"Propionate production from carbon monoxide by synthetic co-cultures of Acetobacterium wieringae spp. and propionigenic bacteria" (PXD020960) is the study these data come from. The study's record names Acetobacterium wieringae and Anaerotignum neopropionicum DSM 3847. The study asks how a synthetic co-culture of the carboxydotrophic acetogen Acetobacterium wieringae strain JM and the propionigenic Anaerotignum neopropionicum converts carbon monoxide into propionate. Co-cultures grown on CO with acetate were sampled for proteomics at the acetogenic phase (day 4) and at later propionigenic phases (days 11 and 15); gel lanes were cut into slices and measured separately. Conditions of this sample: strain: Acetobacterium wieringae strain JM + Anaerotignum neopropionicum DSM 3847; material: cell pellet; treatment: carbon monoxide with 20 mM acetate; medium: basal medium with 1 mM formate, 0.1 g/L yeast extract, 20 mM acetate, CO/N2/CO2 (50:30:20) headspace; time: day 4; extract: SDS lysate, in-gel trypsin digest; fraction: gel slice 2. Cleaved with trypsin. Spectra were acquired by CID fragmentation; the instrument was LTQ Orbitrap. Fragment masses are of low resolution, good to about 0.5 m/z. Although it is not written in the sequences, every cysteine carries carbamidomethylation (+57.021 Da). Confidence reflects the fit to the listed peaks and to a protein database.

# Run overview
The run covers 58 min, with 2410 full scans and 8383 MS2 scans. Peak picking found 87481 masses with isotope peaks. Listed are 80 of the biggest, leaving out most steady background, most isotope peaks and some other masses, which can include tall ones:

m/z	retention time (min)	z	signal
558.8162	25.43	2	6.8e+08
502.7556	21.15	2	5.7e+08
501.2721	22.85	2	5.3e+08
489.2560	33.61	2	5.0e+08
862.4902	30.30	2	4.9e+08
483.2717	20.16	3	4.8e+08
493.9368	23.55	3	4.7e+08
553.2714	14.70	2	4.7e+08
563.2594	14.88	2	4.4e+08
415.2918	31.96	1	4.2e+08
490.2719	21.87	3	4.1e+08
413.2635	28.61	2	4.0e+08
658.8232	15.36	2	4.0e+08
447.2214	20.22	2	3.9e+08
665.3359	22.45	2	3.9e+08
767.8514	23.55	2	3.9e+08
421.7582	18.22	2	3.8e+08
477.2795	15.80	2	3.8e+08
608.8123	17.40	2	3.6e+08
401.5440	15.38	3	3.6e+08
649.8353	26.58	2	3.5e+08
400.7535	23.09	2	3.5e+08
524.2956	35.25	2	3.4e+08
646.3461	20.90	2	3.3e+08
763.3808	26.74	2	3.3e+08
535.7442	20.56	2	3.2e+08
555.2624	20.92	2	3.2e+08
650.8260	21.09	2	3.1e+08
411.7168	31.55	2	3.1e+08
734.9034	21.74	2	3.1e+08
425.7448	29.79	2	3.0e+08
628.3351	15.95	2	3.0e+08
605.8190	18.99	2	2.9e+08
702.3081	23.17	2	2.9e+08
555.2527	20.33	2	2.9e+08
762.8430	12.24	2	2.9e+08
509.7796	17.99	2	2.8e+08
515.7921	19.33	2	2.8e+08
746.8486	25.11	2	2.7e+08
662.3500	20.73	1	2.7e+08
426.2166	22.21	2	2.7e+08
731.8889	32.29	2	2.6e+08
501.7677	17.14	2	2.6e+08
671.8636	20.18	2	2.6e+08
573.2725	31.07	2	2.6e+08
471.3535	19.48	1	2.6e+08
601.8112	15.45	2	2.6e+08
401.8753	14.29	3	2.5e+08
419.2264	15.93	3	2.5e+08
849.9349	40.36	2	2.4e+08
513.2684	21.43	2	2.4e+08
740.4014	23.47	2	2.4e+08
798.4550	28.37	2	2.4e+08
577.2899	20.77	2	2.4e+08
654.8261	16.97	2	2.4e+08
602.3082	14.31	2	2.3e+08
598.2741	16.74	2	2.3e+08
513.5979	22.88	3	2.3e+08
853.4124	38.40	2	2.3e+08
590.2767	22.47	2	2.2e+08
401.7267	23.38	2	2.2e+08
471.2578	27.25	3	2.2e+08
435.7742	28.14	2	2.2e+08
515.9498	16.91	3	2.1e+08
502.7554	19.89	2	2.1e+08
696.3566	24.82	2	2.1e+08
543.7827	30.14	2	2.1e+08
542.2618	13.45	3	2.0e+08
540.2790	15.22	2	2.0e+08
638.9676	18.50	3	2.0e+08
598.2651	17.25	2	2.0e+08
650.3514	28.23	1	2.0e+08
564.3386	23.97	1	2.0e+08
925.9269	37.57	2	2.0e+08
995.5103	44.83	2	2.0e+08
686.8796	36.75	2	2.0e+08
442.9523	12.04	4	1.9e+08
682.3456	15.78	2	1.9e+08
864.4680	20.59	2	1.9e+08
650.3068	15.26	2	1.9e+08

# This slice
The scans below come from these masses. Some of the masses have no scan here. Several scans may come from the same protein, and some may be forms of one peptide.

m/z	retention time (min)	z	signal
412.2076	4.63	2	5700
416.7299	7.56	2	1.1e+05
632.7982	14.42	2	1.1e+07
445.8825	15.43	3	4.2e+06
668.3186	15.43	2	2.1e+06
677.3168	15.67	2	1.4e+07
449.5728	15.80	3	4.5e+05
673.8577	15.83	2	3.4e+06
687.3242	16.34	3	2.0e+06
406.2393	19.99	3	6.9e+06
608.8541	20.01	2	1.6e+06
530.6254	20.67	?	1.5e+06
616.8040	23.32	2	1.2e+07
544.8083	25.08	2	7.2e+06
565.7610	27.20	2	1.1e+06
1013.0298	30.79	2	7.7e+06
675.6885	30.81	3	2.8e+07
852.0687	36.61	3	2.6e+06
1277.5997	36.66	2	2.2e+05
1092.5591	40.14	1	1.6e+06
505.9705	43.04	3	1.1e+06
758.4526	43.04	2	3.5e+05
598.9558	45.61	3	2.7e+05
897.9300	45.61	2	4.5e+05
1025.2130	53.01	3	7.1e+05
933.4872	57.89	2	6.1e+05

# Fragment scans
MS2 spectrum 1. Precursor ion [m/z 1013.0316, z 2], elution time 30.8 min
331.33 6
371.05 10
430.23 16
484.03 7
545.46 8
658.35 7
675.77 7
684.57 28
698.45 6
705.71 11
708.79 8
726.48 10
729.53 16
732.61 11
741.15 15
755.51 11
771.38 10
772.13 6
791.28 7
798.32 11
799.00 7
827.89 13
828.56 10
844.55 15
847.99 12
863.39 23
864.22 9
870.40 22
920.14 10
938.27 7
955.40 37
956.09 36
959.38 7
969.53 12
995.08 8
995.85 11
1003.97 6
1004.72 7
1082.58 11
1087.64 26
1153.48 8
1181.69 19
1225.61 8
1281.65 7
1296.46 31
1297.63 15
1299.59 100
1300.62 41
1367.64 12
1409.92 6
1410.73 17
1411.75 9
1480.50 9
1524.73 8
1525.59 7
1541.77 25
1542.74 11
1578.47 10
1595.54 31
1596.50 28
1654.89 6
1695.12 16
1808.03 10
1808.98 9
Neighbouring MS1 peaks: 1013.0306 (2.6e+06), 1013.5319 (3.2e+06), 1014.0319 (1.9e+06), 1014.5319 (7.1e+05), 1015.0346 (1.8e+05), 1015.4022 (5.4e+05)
Potential peptides:
* DAIALNQPDKDDAIDVLAK (0.99)
From: Nicotinate-nucleotide--dimethylbenzimidazole phosphoribosyltransferase (cobT_1, A0A1F2PFH1)
Annotation: 331.33 -> y3 | 371.05 -> b4 | 430.23 -> y4 | 484.03 -> b5 | 545.46 -> y5 | 658.35 -> y6 | 684.57 -> b13²⁺ | 698.45 -> a7 | 726.48 -> b7 | 729.53 -> y7 | 741.15 -> b14²⁺ | 771.38 -> y14²⁺ | 827.89 -> y15²⁺ | 844.55 -> y8 | 847.99 -> b16²⁺ | 863.39 -> y16²⁺ | 920.14 -> y17²⁺ | 938.27 -> b9 | 955.40 -> y18²⁺ | 959.38 -> y9 | 1003.97 -> precursor-H2O²⁺ | 1087.64 -> y10 | 1181.69 -> b11 | 1281.65 -> y12-H2O | 1296.46 -> b12 | 1297.63 -> b12 iso1 | 1299.59 -> y12 | 1300.62 -> y12 iso1 | 1367.64 -> b13 | 1409.92 -> y13-H2O | 1410.73 -> y13-NH3 | 1411.75 -> y13-NH3 iso1 | 1480.50 -> b14 | 1524.73 -> y14-NH3 | 1525.59 -> y14-NH3 iso1 | 1541.77 -> y14 | 1542.74 -> y14 iso1 | 1595.54 -> b15 | 1596.50 -> b15 iso1 | 1654.89 -> y15 | 1808.03 -> b17 | 1808.98 -> b17 iso1

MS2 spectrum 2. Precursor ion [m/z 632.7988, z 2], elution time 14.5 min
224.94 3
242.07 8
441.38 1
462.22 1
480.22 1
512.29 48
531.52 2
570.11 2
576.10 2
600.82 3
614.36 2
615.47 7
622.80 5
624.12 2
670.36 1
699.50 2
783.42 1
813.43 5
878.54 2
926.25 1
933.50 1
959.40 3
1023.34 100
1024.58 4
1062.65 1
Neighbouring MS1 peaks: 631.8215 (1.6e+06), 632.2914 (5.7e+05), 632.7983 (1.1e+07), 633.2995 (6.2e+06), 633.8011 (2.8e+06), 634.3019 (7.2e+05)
Potential peptides:
* IQPLNEEM(ox)M(ox)K (0.99)
From: Nicotinate-nucleotide--dimethylbenzimidazole phosphoribosyltransferase (cobT_1, A0A1F2PFH1)
Annotation: 224.94 -> b2-NH3 | 242.07 -> b2 | 512.29 -> y8²⁺ | 576.10 -> y9²⁺ | 813.43 -> y6 | 1023.34 -> y8

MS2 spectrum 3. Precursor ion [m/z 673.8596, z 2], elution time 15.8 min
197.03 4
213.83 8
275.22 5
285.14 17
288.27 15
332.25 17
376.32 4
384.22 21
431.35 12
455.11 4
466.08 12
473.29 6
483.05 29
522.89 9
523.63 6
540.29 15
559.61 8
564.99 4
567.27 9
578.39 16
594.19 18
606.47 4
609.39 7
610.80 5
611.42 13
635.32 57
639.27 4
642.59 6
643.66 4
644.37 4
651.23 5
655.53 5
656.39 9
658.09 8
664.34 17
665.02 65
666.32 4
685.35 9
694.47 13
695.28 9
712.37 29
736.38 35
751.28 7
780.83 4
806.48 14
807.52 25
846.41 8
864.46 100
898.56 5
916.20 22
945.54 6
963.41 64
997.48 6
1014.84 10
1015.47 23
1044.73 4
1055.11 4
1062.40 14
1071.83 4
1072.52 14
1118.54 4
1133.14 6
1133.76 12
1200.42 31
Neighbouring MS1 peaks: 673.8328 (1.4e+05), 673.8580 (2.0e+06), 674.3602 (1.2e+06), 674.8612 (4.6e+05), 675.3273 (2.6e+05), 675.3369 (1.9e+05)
Potential peptides:
* NVAVVGATGM(ox)VGQK (0.99)
From: Aspartate-semialdehyde dehydrogenase (asd, A0ABY6H9Y6)
Annotation: 197.03 -> b2-NH3 | 275.22 -> y2 | 285.14 -> b3 | 332.25 -> y3 | 384.22 -> b4 | 431.35 -> y4 | 466.08 -> b5-NH3 | 483.05 -> b5 | 540.29 -> b6 | 567.27 -> y12²⁺ | 578.39 -> y5 | 594.19 -> b7-NH3 | 611.42 -> b7 | 635.32 -> y6 | 665.02 -> precursor-H2O²⁺ | 694.47 -> b8-H2O | 712.37 -> b8 | 736.38 -> y7 | 751.28 -> b9-H2O | 807.52 -> y8 | 846.41 -> y9-H2O | 864.46 -> y9 | 898.56 -> b10-H2O | 916.20 -> b10 | 945.54 -> y10-H2O | 963.41 -> y10 | 997.48 -> b11-H2O | 1015.47 -> b11 | 1062.40 -> y11 | 1072.52 -> b12 | 1133.76 -> y12 | 1200.42 -> b13

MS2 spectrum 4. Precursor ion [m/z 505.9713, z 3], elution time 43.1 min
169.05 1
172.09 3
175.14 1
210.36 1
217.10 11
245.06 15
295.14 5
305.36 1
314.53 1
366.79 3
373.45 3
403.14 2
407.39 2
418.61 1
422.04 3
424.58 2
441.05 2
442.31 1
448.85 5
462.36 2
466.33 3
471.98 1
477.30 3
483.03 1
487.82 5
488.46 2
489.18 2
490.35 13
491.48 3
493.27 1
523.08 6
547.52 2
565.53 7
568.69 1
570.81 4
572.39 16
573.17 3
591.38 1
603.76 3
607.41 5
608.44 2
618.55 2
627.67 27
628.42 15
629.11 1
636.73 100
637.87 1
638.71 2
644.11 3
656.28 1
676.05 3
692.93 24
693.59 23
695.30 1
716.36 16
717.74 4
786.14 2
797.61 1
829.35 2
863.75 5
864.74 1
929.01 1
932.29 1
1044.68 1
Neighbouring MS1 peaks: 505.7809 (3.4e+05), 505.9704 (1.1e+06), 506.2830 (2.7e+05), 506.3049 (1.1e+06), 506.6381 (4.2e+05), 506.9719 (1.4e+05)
Potential peptides:
* MLQVLAELKFPVK (0.99)
From: Aspartate-semialdehyde dehydrogenase (asd, A0ABY6H9Y6)
Annotation: 217.10 -> a2 | 245.06 -> b2 | 466.33 -> y8²⁺ | 490.35 -> y4 | 491.48 -> y4 iso1 | 523.08 -> y9²⁺ | 572.39 -> y10²⁺ | 618.55 -> y5 | 627.67 -> y11-H2O²⁺ or b11-NH3²⁺ | 636.73 -> y11²⁺ | 692.93 -> y12²⁺

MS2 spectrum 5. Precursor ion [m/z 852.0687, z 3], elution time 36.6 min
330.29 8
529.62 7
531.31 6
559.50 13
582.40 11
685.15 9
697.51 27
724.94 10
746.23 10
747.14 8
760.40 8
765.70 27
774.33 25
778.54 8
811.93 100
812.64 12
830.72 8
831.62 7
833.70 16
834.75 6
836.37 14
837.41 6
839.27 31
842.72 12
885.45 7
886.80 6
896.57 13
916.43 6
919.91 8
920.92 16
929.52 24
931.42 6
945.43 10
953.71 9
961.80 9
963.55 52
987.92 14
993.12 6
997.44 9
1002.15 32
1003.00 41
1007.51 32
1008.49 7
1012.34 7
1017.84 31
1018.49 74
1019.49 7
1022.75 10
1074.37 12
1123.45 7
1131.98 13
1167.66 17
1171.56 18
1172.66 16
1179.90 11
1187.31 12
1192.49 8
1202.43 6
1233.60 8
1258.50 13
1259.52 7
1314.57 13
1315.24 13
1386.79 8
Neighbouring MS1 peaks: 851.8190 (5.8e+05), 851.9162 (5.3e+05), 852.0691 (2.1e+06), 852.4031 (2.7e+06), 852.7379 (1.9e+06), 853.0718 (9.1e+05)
Potential peptides:
* GYADLENGIKGEDNAFYPHPIAY (0.99)
From: Aspartate-semialdehyde dehydrogenase (asd, A0ABY6H9Y6)
Annotation: 531.31 -> b10²⁺ | 582.40 -> y5-H2O | 697.51 -> y6 | 746.23 -> b7-NH3 | 774.33 -> b15²⁺ | 839.27 -> b16-H2O²⁺ or b16-NH3²⁺ | 896.57 -> y16²⁺ | 916.43 -> b9-NH3 | 929.52 -> b17²⁺ | 953.71 -> y17²⁺ | 1007.51 -> y8 | 1008.49 -> y8 iso1 | 1017.84 -> y18²⁺ | 1074.37 -> y19²⁺ | 1131.98 -> y20²⁺ | 1167.66 -> y21²⁺ | 1187.31 -> b22²⁺ | 1192.49 -> y10

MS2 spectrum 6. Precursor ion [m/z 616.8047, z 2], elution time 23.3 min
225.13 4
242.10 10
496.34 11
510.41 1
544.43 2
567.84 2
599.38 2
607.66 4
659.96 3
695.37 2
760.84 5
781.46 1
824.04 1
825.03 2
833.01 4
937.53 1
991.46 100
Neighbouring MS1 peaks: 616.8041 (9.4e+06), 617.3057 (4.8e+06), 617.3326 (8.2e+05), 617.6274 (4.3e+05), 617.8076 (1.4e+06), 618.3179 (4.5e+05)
Relative to scan 2, the neutral mass is about 31.99 Da lighter. Shared peaks include scan 2's b2. Shifted by that mass, divided by the ion's charge: scan 2's y8 to 991.46, y8²⁺ to 496.34.
Potential peptides:
* IQPLNEEMMK (0.90)
From: Nicotinate-nucleotide--dimethylbenzimidazole phosphoribosyltransferase (cobT_1, A0A1F2PFH1)
Annotation: 225.13 -> b2-NH3 | 242.10 -> b2 | 496.34 -> y8²⁺ | 607.66 -> precursor-H2O²⁺ | 695.37 -> b6 | 937.53 -> b8-H2O | 991.46 -> y8

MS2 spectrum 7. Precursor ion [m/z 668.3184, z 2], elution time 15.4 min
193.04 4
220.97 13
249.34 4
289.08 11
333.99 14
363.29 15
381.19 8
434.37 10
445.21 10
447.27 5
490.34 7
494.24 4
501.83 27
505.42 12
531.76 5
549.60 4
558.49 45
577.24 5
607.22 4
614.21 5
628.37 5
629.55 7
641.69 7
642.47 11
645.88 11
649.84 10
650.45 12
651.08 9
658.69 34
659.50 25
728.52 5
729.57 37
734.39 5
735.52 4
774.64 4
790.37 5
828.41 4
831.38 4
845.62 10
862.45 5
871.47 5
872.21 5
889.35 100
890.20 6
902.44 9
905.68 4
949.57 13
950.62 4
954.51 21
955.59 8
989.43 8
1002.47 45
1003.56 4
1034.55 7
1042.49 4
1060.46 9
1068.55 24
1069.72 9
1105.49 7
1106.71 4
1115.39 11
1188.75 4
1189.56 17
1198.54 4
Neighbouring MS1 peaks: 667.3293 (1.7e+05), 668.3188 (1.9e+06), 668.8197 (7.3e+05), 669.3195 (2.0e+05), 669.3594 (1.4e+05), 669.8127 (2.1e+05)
Potential peptides:
* GYLICSHASAEK (0.90)
From: Nicotinate-nucleotide--dimethylbenzimidazole phosphoribosyltransferase (cobT_1, A0A1F2PFH1)
Annotation: 193.04 -> a2 | 220.97 -> b2 | 333.99 -> b3 | 434.37 -> y4 | 445.21 -> y8²⁺ | 447.27 -> b4 | 501.83 -> y9²⁺ | 505.42 -> y5 | 558.49 -> y10²⁺ | 607.22 -> b5 | 642.47 -> y6 | 729.57 -> y7 | 831.38 -> b7 | 871.47 -> y8-H2O | 889.35 -> y8 | 890.20 -> y8 iso1 | 902.44 -> b8 | 989.43 -> b9 | 1002.47 -> y9 | 1003.56 -> y9 iso1 | 1042.49 -> b10-H2O | 1060.46 -> b10 | 1115.39 -> y10 | 1189.56 -> b11

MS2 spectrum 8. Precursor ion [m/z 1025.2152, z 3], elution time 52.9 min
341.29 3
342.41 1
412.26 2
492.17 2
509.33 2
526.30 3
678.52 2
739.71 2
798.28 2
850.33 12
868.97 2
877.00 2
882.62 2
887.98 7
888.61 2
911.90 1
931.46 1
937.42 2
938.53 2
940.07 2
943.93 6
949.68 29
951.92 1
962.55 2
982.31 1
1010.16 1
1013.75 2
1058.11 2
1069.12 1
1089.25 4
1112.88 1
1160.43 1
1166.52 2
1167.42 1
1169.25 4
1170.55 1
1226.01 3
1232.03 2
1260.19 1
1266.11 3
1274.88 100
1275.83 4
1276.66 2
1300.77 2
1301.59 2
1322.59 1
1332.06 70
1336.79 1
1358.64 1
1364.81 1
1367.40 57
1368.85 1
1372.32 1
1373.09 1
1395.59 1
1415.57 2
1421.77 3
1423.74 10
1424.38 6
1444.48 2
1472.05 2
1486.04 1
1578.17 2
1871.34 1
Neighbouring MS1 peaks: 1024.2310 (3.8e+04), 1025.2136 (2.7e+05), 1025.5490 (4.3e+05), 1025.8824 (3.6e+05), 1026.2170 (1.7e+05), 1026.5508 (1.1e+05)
Potential peptides:
* NIIANPNCSTIQAVVALKPLYDAFGIDR (0.90)
From: Aspartate-semialdehyde dehydrogenase (asd, A0ABY6H9Y6)
Annotation: 341.29 -> b3 | 509.33 -> b5-NH3 | 526.30 -> b5 | 850.33 -> y23³⁺ | 949.68 -> y26³⁺ | 1089.25 -> y20²⁺ | 1169.25 -> y21²⁺ | 1274.88 -> y23²⁺ | 1332.06 -> y24²⁺ | 1367.40 -> y25²⁺ | 1423.74 -> y26²⁺ | 1578.17 -> y14

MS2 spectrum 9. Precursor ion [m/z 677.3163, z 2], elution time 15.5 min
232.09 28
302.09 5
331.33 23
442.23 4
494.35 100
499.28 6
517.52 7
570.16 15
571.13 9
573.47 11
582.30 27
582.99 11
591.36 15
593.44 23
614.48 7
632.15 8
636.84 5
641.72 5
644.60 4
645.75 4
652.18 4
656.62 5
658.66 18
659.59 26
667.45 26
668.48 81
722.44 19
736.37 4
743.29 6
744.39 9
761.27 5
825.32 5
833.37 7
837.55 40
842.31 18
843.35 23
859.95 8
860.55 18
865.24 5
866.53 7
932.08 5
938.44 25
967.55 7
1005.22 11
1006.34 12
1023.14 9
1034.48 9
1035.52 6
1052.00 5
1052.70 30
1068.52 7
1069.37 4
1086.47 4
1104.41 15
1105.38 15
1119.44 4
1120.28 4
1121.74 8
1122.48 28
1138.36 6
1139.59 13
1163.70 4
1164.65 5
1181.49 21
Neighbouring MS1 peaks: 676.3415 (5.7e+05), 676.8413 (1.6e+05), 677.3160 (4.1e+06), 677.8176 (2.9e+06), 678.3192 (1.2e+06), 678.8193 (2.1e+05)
Potential peptides:
* TAENTDEVYVGR (0.99)
From: Aspartate-semialdehyde dehydrogenase (asd, A0ABY6H9Y6)
Annotation: 232.09 -> y2 | 302.09 -> b3 | 331.33 -> y3 | 494.35 -> y4 | 499.28 -> b5-H2O | 591.36 -> y10²⁺ | 593.44 -> y5 | 614.48 -> b6-H2O | 632.15 -> b6 | 668.48 -> precursor-H2O²⁺ | 722.44 -> y6 | 743.29 -> b7-H2O | 744.39 -> b7-NH3 | 761.27 -> b7 | 837.55 -> y7 | 842.31 -> b8-H2O | 843.35 -> b8-NH3 | 860.55 -> b8 | 938.44 -> y8 | 1006.34 -> b9-NH3 | 1034.48 -> y9-H2O | 1052.70 -> y9 | 1104.41 -> b10-H2O | 1122.48 -> b10 | 1163.70 -> y10-H2O | 1164.65 -> y10-NH3 | 1181.49 -> y10

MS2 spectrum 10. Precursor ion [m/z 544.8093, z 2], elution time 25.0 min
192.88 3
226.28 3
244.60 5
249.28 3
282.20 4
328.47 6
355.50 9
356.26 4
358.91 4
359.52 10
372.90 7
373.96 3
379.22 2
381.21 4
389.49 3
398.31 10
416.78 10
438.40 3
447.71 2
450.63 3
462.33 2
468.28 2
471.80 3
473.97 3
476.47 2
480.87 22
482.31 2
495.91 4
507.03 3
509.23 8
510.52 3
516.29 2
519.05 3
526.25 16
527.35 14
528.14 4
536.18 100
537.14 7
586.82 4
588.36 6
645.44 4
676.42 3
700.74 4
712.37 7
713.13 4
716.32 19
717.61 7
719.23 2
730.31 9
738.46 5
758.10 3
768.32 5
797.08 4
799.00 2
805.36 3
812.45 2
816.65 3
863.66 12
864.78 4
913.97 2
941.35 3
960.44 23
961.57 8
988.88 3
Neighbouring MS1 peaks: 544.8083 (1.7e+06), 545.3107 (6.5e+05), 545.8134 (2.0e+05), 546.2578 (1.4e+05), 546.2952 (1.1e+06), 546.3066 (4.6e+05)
Potential peptides:
* KPFELDAIR (0.95)
From: Aspartate-semialdehyde dehydrogenase (asd, A0ABY6H9Y6)
Annotation: 226.28 -> b2 | 480.87 -> y8²⁺ | 536.18 -> precursor-H2O²⁺ | 712.37 -> b6-H2O | 716.32 -> y6 | 730.31 -> b6 | 863.66 -> y7 | 864.78 -> y7 iso1 | 960.44 -> y8 | 961.57 -> y8 iso1

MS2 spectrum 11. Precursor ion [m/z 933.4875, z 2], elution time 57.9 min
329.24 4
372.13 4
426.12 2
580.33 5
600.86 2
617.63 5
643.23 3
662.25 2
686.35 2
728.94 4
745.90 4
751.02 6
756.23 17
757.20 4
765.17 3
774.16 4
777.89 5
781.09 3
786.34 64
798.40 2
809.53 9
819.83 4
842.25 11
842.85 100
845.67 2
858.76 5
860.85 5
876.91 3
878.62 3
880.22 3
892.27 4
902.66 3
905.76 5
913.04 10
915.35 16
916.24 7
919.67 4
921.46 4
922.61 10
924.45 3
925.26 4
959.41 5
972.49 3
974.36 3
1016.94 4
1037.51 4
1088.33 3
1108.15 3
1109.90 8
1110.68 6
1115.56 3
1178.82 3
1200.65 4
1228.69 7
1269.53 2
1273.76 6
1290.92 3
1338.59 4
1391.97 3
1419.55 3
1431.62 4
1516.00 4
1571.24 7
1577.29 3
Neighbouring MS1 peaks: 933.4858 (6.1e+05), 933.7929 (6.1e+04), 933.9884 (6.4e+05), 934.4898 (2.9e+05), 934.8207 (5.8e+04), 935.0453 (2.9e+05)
Potential peptides:
* LGEGSGAAIAFNIVEAALY (0.60)
From: Nicotinate-nucleotide--dimethylbenzimidazole phosphoribosyltransferase (cobT_1, A0A1F2PFH1), if the peptide is right
Annotation: 329.24 -> a4 | 426.12 -> b5-H2O | 643.23 -> b8 | 756.23 -> b9 | 757.20 -> b9 iso1 | 809.53 -> b10-H2O | 924.45 -> precursor-H2O²⁺ | 974.36 -> b11

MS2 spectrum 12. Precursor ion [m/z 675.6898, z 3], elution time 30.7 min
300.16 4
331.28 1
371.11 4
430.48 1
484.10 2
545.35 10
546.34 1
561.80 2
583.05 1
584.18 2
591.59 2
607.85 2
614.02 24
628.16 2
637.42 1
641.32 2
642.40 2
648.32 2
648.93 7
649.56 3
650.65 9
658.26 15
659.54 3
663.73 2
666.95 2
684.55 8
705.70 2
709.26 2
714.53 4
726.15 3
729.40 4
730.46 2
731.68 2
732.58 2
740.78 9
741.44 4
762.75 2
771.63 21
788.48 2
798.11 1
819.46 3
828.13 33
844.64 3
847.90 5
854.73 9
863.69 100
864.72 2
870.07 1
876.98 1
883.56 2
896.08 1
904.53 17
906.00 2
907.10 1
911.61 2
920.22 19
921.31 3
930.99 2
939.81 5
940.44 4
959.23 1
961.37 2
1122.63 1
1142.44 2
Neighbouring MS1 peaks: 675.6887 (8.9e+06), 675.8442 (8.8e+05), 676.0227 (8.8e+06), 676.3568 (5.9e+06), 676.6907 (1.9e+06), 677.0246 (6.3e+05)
The same neutral mass as scan 1, in a different charge state and at about the same time. Shared peaks include that scan's b16²⁺, y5, y6, y7, y14²⁺, y15²⁺, y16²⁺ and y17²⁺.
Potential peptides:
* DAIALNQPDKDDAIDVLAK (0.99)
From: Nicotinate-nucleotide--dimethylbenzimidazole phosphoribosyltransferase (cobT_1, A0A1F2PFH1)
Annotation: 300.16 -> b3 | 371.11 -> b4 | 545.35 -> y5 | 546.34 -> y5 iso1 | 614.02 -> y17³⁺ | 648.93 -> b12²⁺ | 650.65 -> y12²⁺ | 658.26 -> y6 | 684.55 -> b13²⁺ | 714.53 -> y13²⁺ | 729.40 -> y7 | 730.46 -> y7 iso1 | 740.78 -> b14²⁺ | 771.63 -> y14²⁺ | 828.13 -> y15²⁺ | 847.90 -> b16²⁺ | 854.73 -> y16-H2O²⁺ or y16-NH3²⁺ | 863.69 -> y16²⁺ | 904.53 -> b17²⁺ | 920.22 -> y17²⁺ | 930.99 -> b18-H2O²⁺ | 940.44 -> b18²⁺

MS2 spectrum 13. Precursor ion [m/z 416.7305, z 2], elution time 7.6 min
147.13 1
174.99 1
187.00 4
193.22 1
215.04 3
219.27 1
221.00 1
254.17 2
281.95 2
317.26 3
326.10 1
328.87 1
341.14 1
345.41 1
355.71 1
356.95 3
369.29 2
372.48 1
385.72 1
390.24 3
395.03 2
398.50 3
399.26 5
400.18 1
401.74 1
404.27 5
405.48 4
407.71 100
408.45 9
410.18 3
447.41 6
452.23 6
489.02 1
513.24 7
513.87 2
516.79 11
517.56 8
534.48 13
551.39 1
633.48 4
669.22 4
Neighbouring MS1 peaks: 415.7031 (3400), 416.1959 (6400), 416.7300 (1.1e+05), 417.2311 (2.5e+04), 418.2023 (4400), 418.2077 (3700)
Potential peptides:
* QAVSGSGVK (0.99)
From: Aspartate-semialdehyde dehydrogenase (asd, A0ABY6H9Y6)
Annotation: 317.26 -> y7²⁺ | 369.29 -> b4-NH3 | 390.24 -> y4 | 407.71 -> precursor-H2O²⁺ | 447.41 -> y5 | 513.24 -> b6-NH3 | 534.48 -> y6 | 633.48 -> y7

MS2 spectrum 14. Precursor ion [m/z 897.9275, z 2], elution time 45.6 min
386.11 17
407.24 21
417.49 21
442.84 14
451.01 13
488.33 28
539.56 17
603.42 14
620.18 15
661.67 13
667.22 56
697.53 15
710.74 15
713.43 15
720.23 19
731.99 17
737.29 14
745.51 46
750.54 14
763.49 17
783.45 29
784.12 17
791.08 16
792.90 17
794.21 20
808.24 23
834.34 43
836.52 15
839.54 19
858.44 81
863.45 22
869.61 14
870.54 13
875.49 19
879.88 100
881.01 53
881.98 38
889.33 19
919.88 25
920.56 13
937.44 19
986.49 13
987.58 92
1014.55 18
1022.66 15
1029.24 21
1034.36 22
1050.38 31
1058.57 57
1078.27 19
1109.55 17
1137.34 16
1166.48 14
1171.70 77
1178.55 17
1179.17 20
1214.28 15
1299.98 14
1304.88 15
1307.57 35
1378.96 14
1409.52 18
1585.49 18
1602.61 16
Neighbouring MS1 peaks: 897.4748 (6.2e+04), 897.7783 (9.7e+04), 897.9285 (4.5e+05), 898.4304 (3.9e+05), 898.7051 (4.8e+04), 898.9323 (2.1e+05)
Potential peptides:
* DNSSGYIAEIQEALER (0.99)
From: ParB/RepB/Spo0J family partition protein (LNN31_19185, A0ABY6HEC1)
Annotation: 386.11 -> b4-H2O | 417.49 -> y3 | 488.33 -> y4 | 720.23 -> b7-NH3 | 737.29 -> b7 | 745.51 -> y6 | 783.45 -> y14²⁺ | 808.24 -> b8 | 858.44 -> y7 | 920.56 -> b9-NH3 | 937.44 -> b9 | 987.58 -> y8 | 1050.38 -> b10 | 1058.57 -> y9 | 1171.70 -> y10 | 1178.55 -> b11 | 1307.57 -> b12

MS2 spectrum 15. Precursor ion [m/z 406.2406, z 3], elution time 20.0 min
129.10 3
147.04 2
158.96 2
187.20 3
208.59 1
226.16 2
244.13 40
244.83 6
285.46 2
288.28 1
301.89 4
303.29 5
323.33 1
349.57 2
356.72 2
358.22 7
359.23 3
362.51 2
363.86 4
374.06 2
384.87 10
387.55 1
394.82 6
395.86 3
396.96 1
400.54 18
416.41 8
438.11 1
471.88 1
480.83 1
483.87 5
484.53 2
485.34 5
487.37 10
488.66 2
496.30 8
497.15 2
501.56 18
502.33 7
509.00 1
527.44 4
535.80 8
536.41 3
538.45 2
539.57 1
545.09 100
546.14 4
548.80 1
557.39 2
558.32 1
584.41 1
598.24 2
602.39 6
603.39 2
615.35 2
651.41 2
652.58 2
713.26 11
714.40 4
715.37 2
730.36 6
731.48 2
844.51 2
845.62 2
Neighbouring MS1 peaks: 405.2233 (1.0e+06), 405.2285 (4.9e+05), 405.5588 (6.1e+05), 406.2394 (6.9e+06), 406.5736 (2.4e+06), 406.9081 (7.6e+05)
Relative to scan 10, the neutral mass is about 128.10 Da heavier. Shared peaks include that scan's b6. Shifted by that mass, divided by the ion's charge: that scan's y6 to 844.51 (y7 here), y8²⁺ to 545.09 (y9²⁺ here).
Potential peptides:
* KPFELDAIRK (0.99)
From: Aspartate-semialdehyde dehydrogenase (asd, A0ABY6H9Y6)
Annotation: 129.10 -> y1-H2O | 187.20 -> b3²⁺ | 244.13 -> y4²⁺ | 301.89 -> y5²⁺ | 303.29 -> y2 | 400.54 -> precursor-H2O³⁺ | 416.41 -> y3 | 485.34 -> b4-NH3 | 487.37 -> y4 | 496.30 -> y8²⁺ | 545.09 -> y9²⁺ | 602.39 -> y5 | 603.39 -> y5 iso1 | 730.36 -> b6 | 731.48 -> b6 iso1 | 844.51 -> y7

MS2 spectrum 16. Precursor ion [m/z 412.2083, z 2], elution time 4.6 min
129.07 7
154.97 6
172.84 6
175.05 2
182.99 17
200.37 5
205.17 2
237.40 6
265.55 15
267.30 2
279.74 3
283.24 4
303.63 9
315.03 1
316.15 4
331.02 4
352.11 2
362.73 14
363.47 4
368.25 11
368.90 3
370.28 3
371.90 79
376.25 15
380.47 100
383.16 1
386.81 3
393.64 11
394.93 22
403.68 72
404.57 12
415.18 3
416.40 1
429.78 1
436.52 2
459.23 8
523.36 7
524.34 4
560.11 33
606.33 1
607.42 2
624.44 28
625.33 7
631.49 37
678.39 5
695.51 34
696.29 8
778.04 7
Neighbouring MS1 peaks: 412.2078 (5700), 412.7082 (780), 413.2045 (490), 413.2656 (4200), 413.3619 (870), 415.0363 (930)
Potential peptides:
* KATSNM(ox)R (0.90)
From: Nicotinate-nucleotide--dimethylbenzimidazole phosphoribosyltransferase (cobT_1, A0A1F2PFH1)
Annotation: 182.99 -> b2-NH3 | 200.37 -> b2 | 283.24 -> b3-H2O | 370.28 -> b4-H2O | 403.68 -> precursor-H2O²⁺ | 436.52 -> y3 | 523.36 -> y4 | 624.44 -> y5 | 625.33 -> y5 iso1 | 631.49 -> b6-H2O | 678.39 -> y6-NH3 | 695.51 -> y6

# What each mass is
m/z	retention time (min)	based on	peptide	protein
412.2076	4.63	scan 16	KATSNM(ox)R	Nicotinate-nucleotide--dimethylbenzimidazole phosphoribosyltransferase (A0A1F2PFH1)
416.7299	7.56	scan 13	QAVSGSGVK	asd
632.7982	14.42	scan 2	IQPLNEEM(ox)M(ox)K	Nicotinate-nucleotide--dimethylbenzimidazole phosphoribosyltransferase (A0A1F2PFH1)
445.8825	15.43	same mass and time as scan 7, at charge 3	GYLICSHASAEK	Nicotinate-nucleotide--dimethylbenzimidazole phosphoribosyltransferase (A0A1F2PFH1)
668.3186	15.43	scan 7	GYLICSHASAEK	Nicotinate-nucleotide--dimethylbenzimidazole phosphoribosyltransferase (A0A1F2PFH1)
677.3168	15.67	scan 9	TAENTDEVYVGR	asd
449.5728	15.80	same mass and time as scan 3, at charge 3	NVAVVGATGM(ox)VGQK	asd
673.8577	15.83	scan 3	NVAVVGATGM(ox)VGQK	asd
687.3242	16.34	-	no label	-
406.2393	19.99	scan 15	KPFELDAIRK	asd
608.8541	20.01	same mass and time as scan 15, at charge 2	KPFELDAIRK	asd
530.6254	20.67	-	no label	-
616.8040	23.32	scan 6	IQPLNEEMMK	Nicotinate-nucleotide--dimethylbenzimidazole phosphoribosyltransferase (A0A1F2PFH1)
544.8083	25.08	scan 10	KPFELDAIR	asd
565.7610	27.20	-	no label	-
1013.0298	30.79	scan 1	DAIALNQPDKDDAIDVLAK	Nicotinate-nucleotide--dimethylbenzimidazole phosphoribosyltransferase (A0A1F2PFH1)
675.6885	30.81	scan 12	DAIALNQPDKDDAIDVLAK	Nicotinate-nucleotide--dimethylbenzimidazole phosphoribosyltransferase (A0A1F2PFH1)
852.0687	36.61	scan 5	GYADLENGIKGEDNAFYPHPIAY	asd
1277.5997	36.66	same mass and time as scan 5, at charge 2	GYADLENGIKGEDNAFYPHPIAY	asd
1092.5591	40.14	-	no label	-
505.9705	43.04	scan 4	MLQVLAELKFPVK	asd
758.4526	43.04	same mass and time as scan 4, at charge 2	MLQVLAELKFPVK	asd
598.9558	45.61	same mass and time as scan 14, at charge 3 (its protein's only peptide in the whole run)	DNSSGYIAEIQEALER	ParB/RepB/Spo0J family partition protein (A0ABY6HEC1) (rests on one peptide)
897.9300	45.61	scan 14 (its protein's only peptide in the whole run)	DNSSGYIAEIQEALER	ParB/RepB/Spo0J family partition protein (A0ABY6HEC1) (rests on one peptide)
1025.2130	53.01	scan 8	NIIANPNCSTIQAVVALKPLYDAFGIDR	asd
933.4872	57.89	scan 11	LGEGSGAAIAFNIVEAALY (uncertain)	Nicotinate-nucleotide--dimethylbenzimidazole phosphoribosyltransferase (A0A1F2PFH1), if the peptide is right

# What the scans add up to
- Scans 1, 2, 6, 7, 12 and 16: 4 peptides of Nicotinate-nucleotide--dimethylbenzimidazole phosphoribosyltransferase (cobT_1, A0A1F2PFH1). These scans cover residues 11-20, 133-139, 220-238 and 284-295 of its 350 residues. Scan 11 may belong here too.
- Scans 3, 4, 5, 8, 9, 10, 13 and 15: 8 peptides of Aspartate-semialdehyde dehydrogenase (asd, A0ABY6H9Y6). These scans cover residues 5-31, 123-150, 157-188, 247-256 and 280-291 of its 332 residues.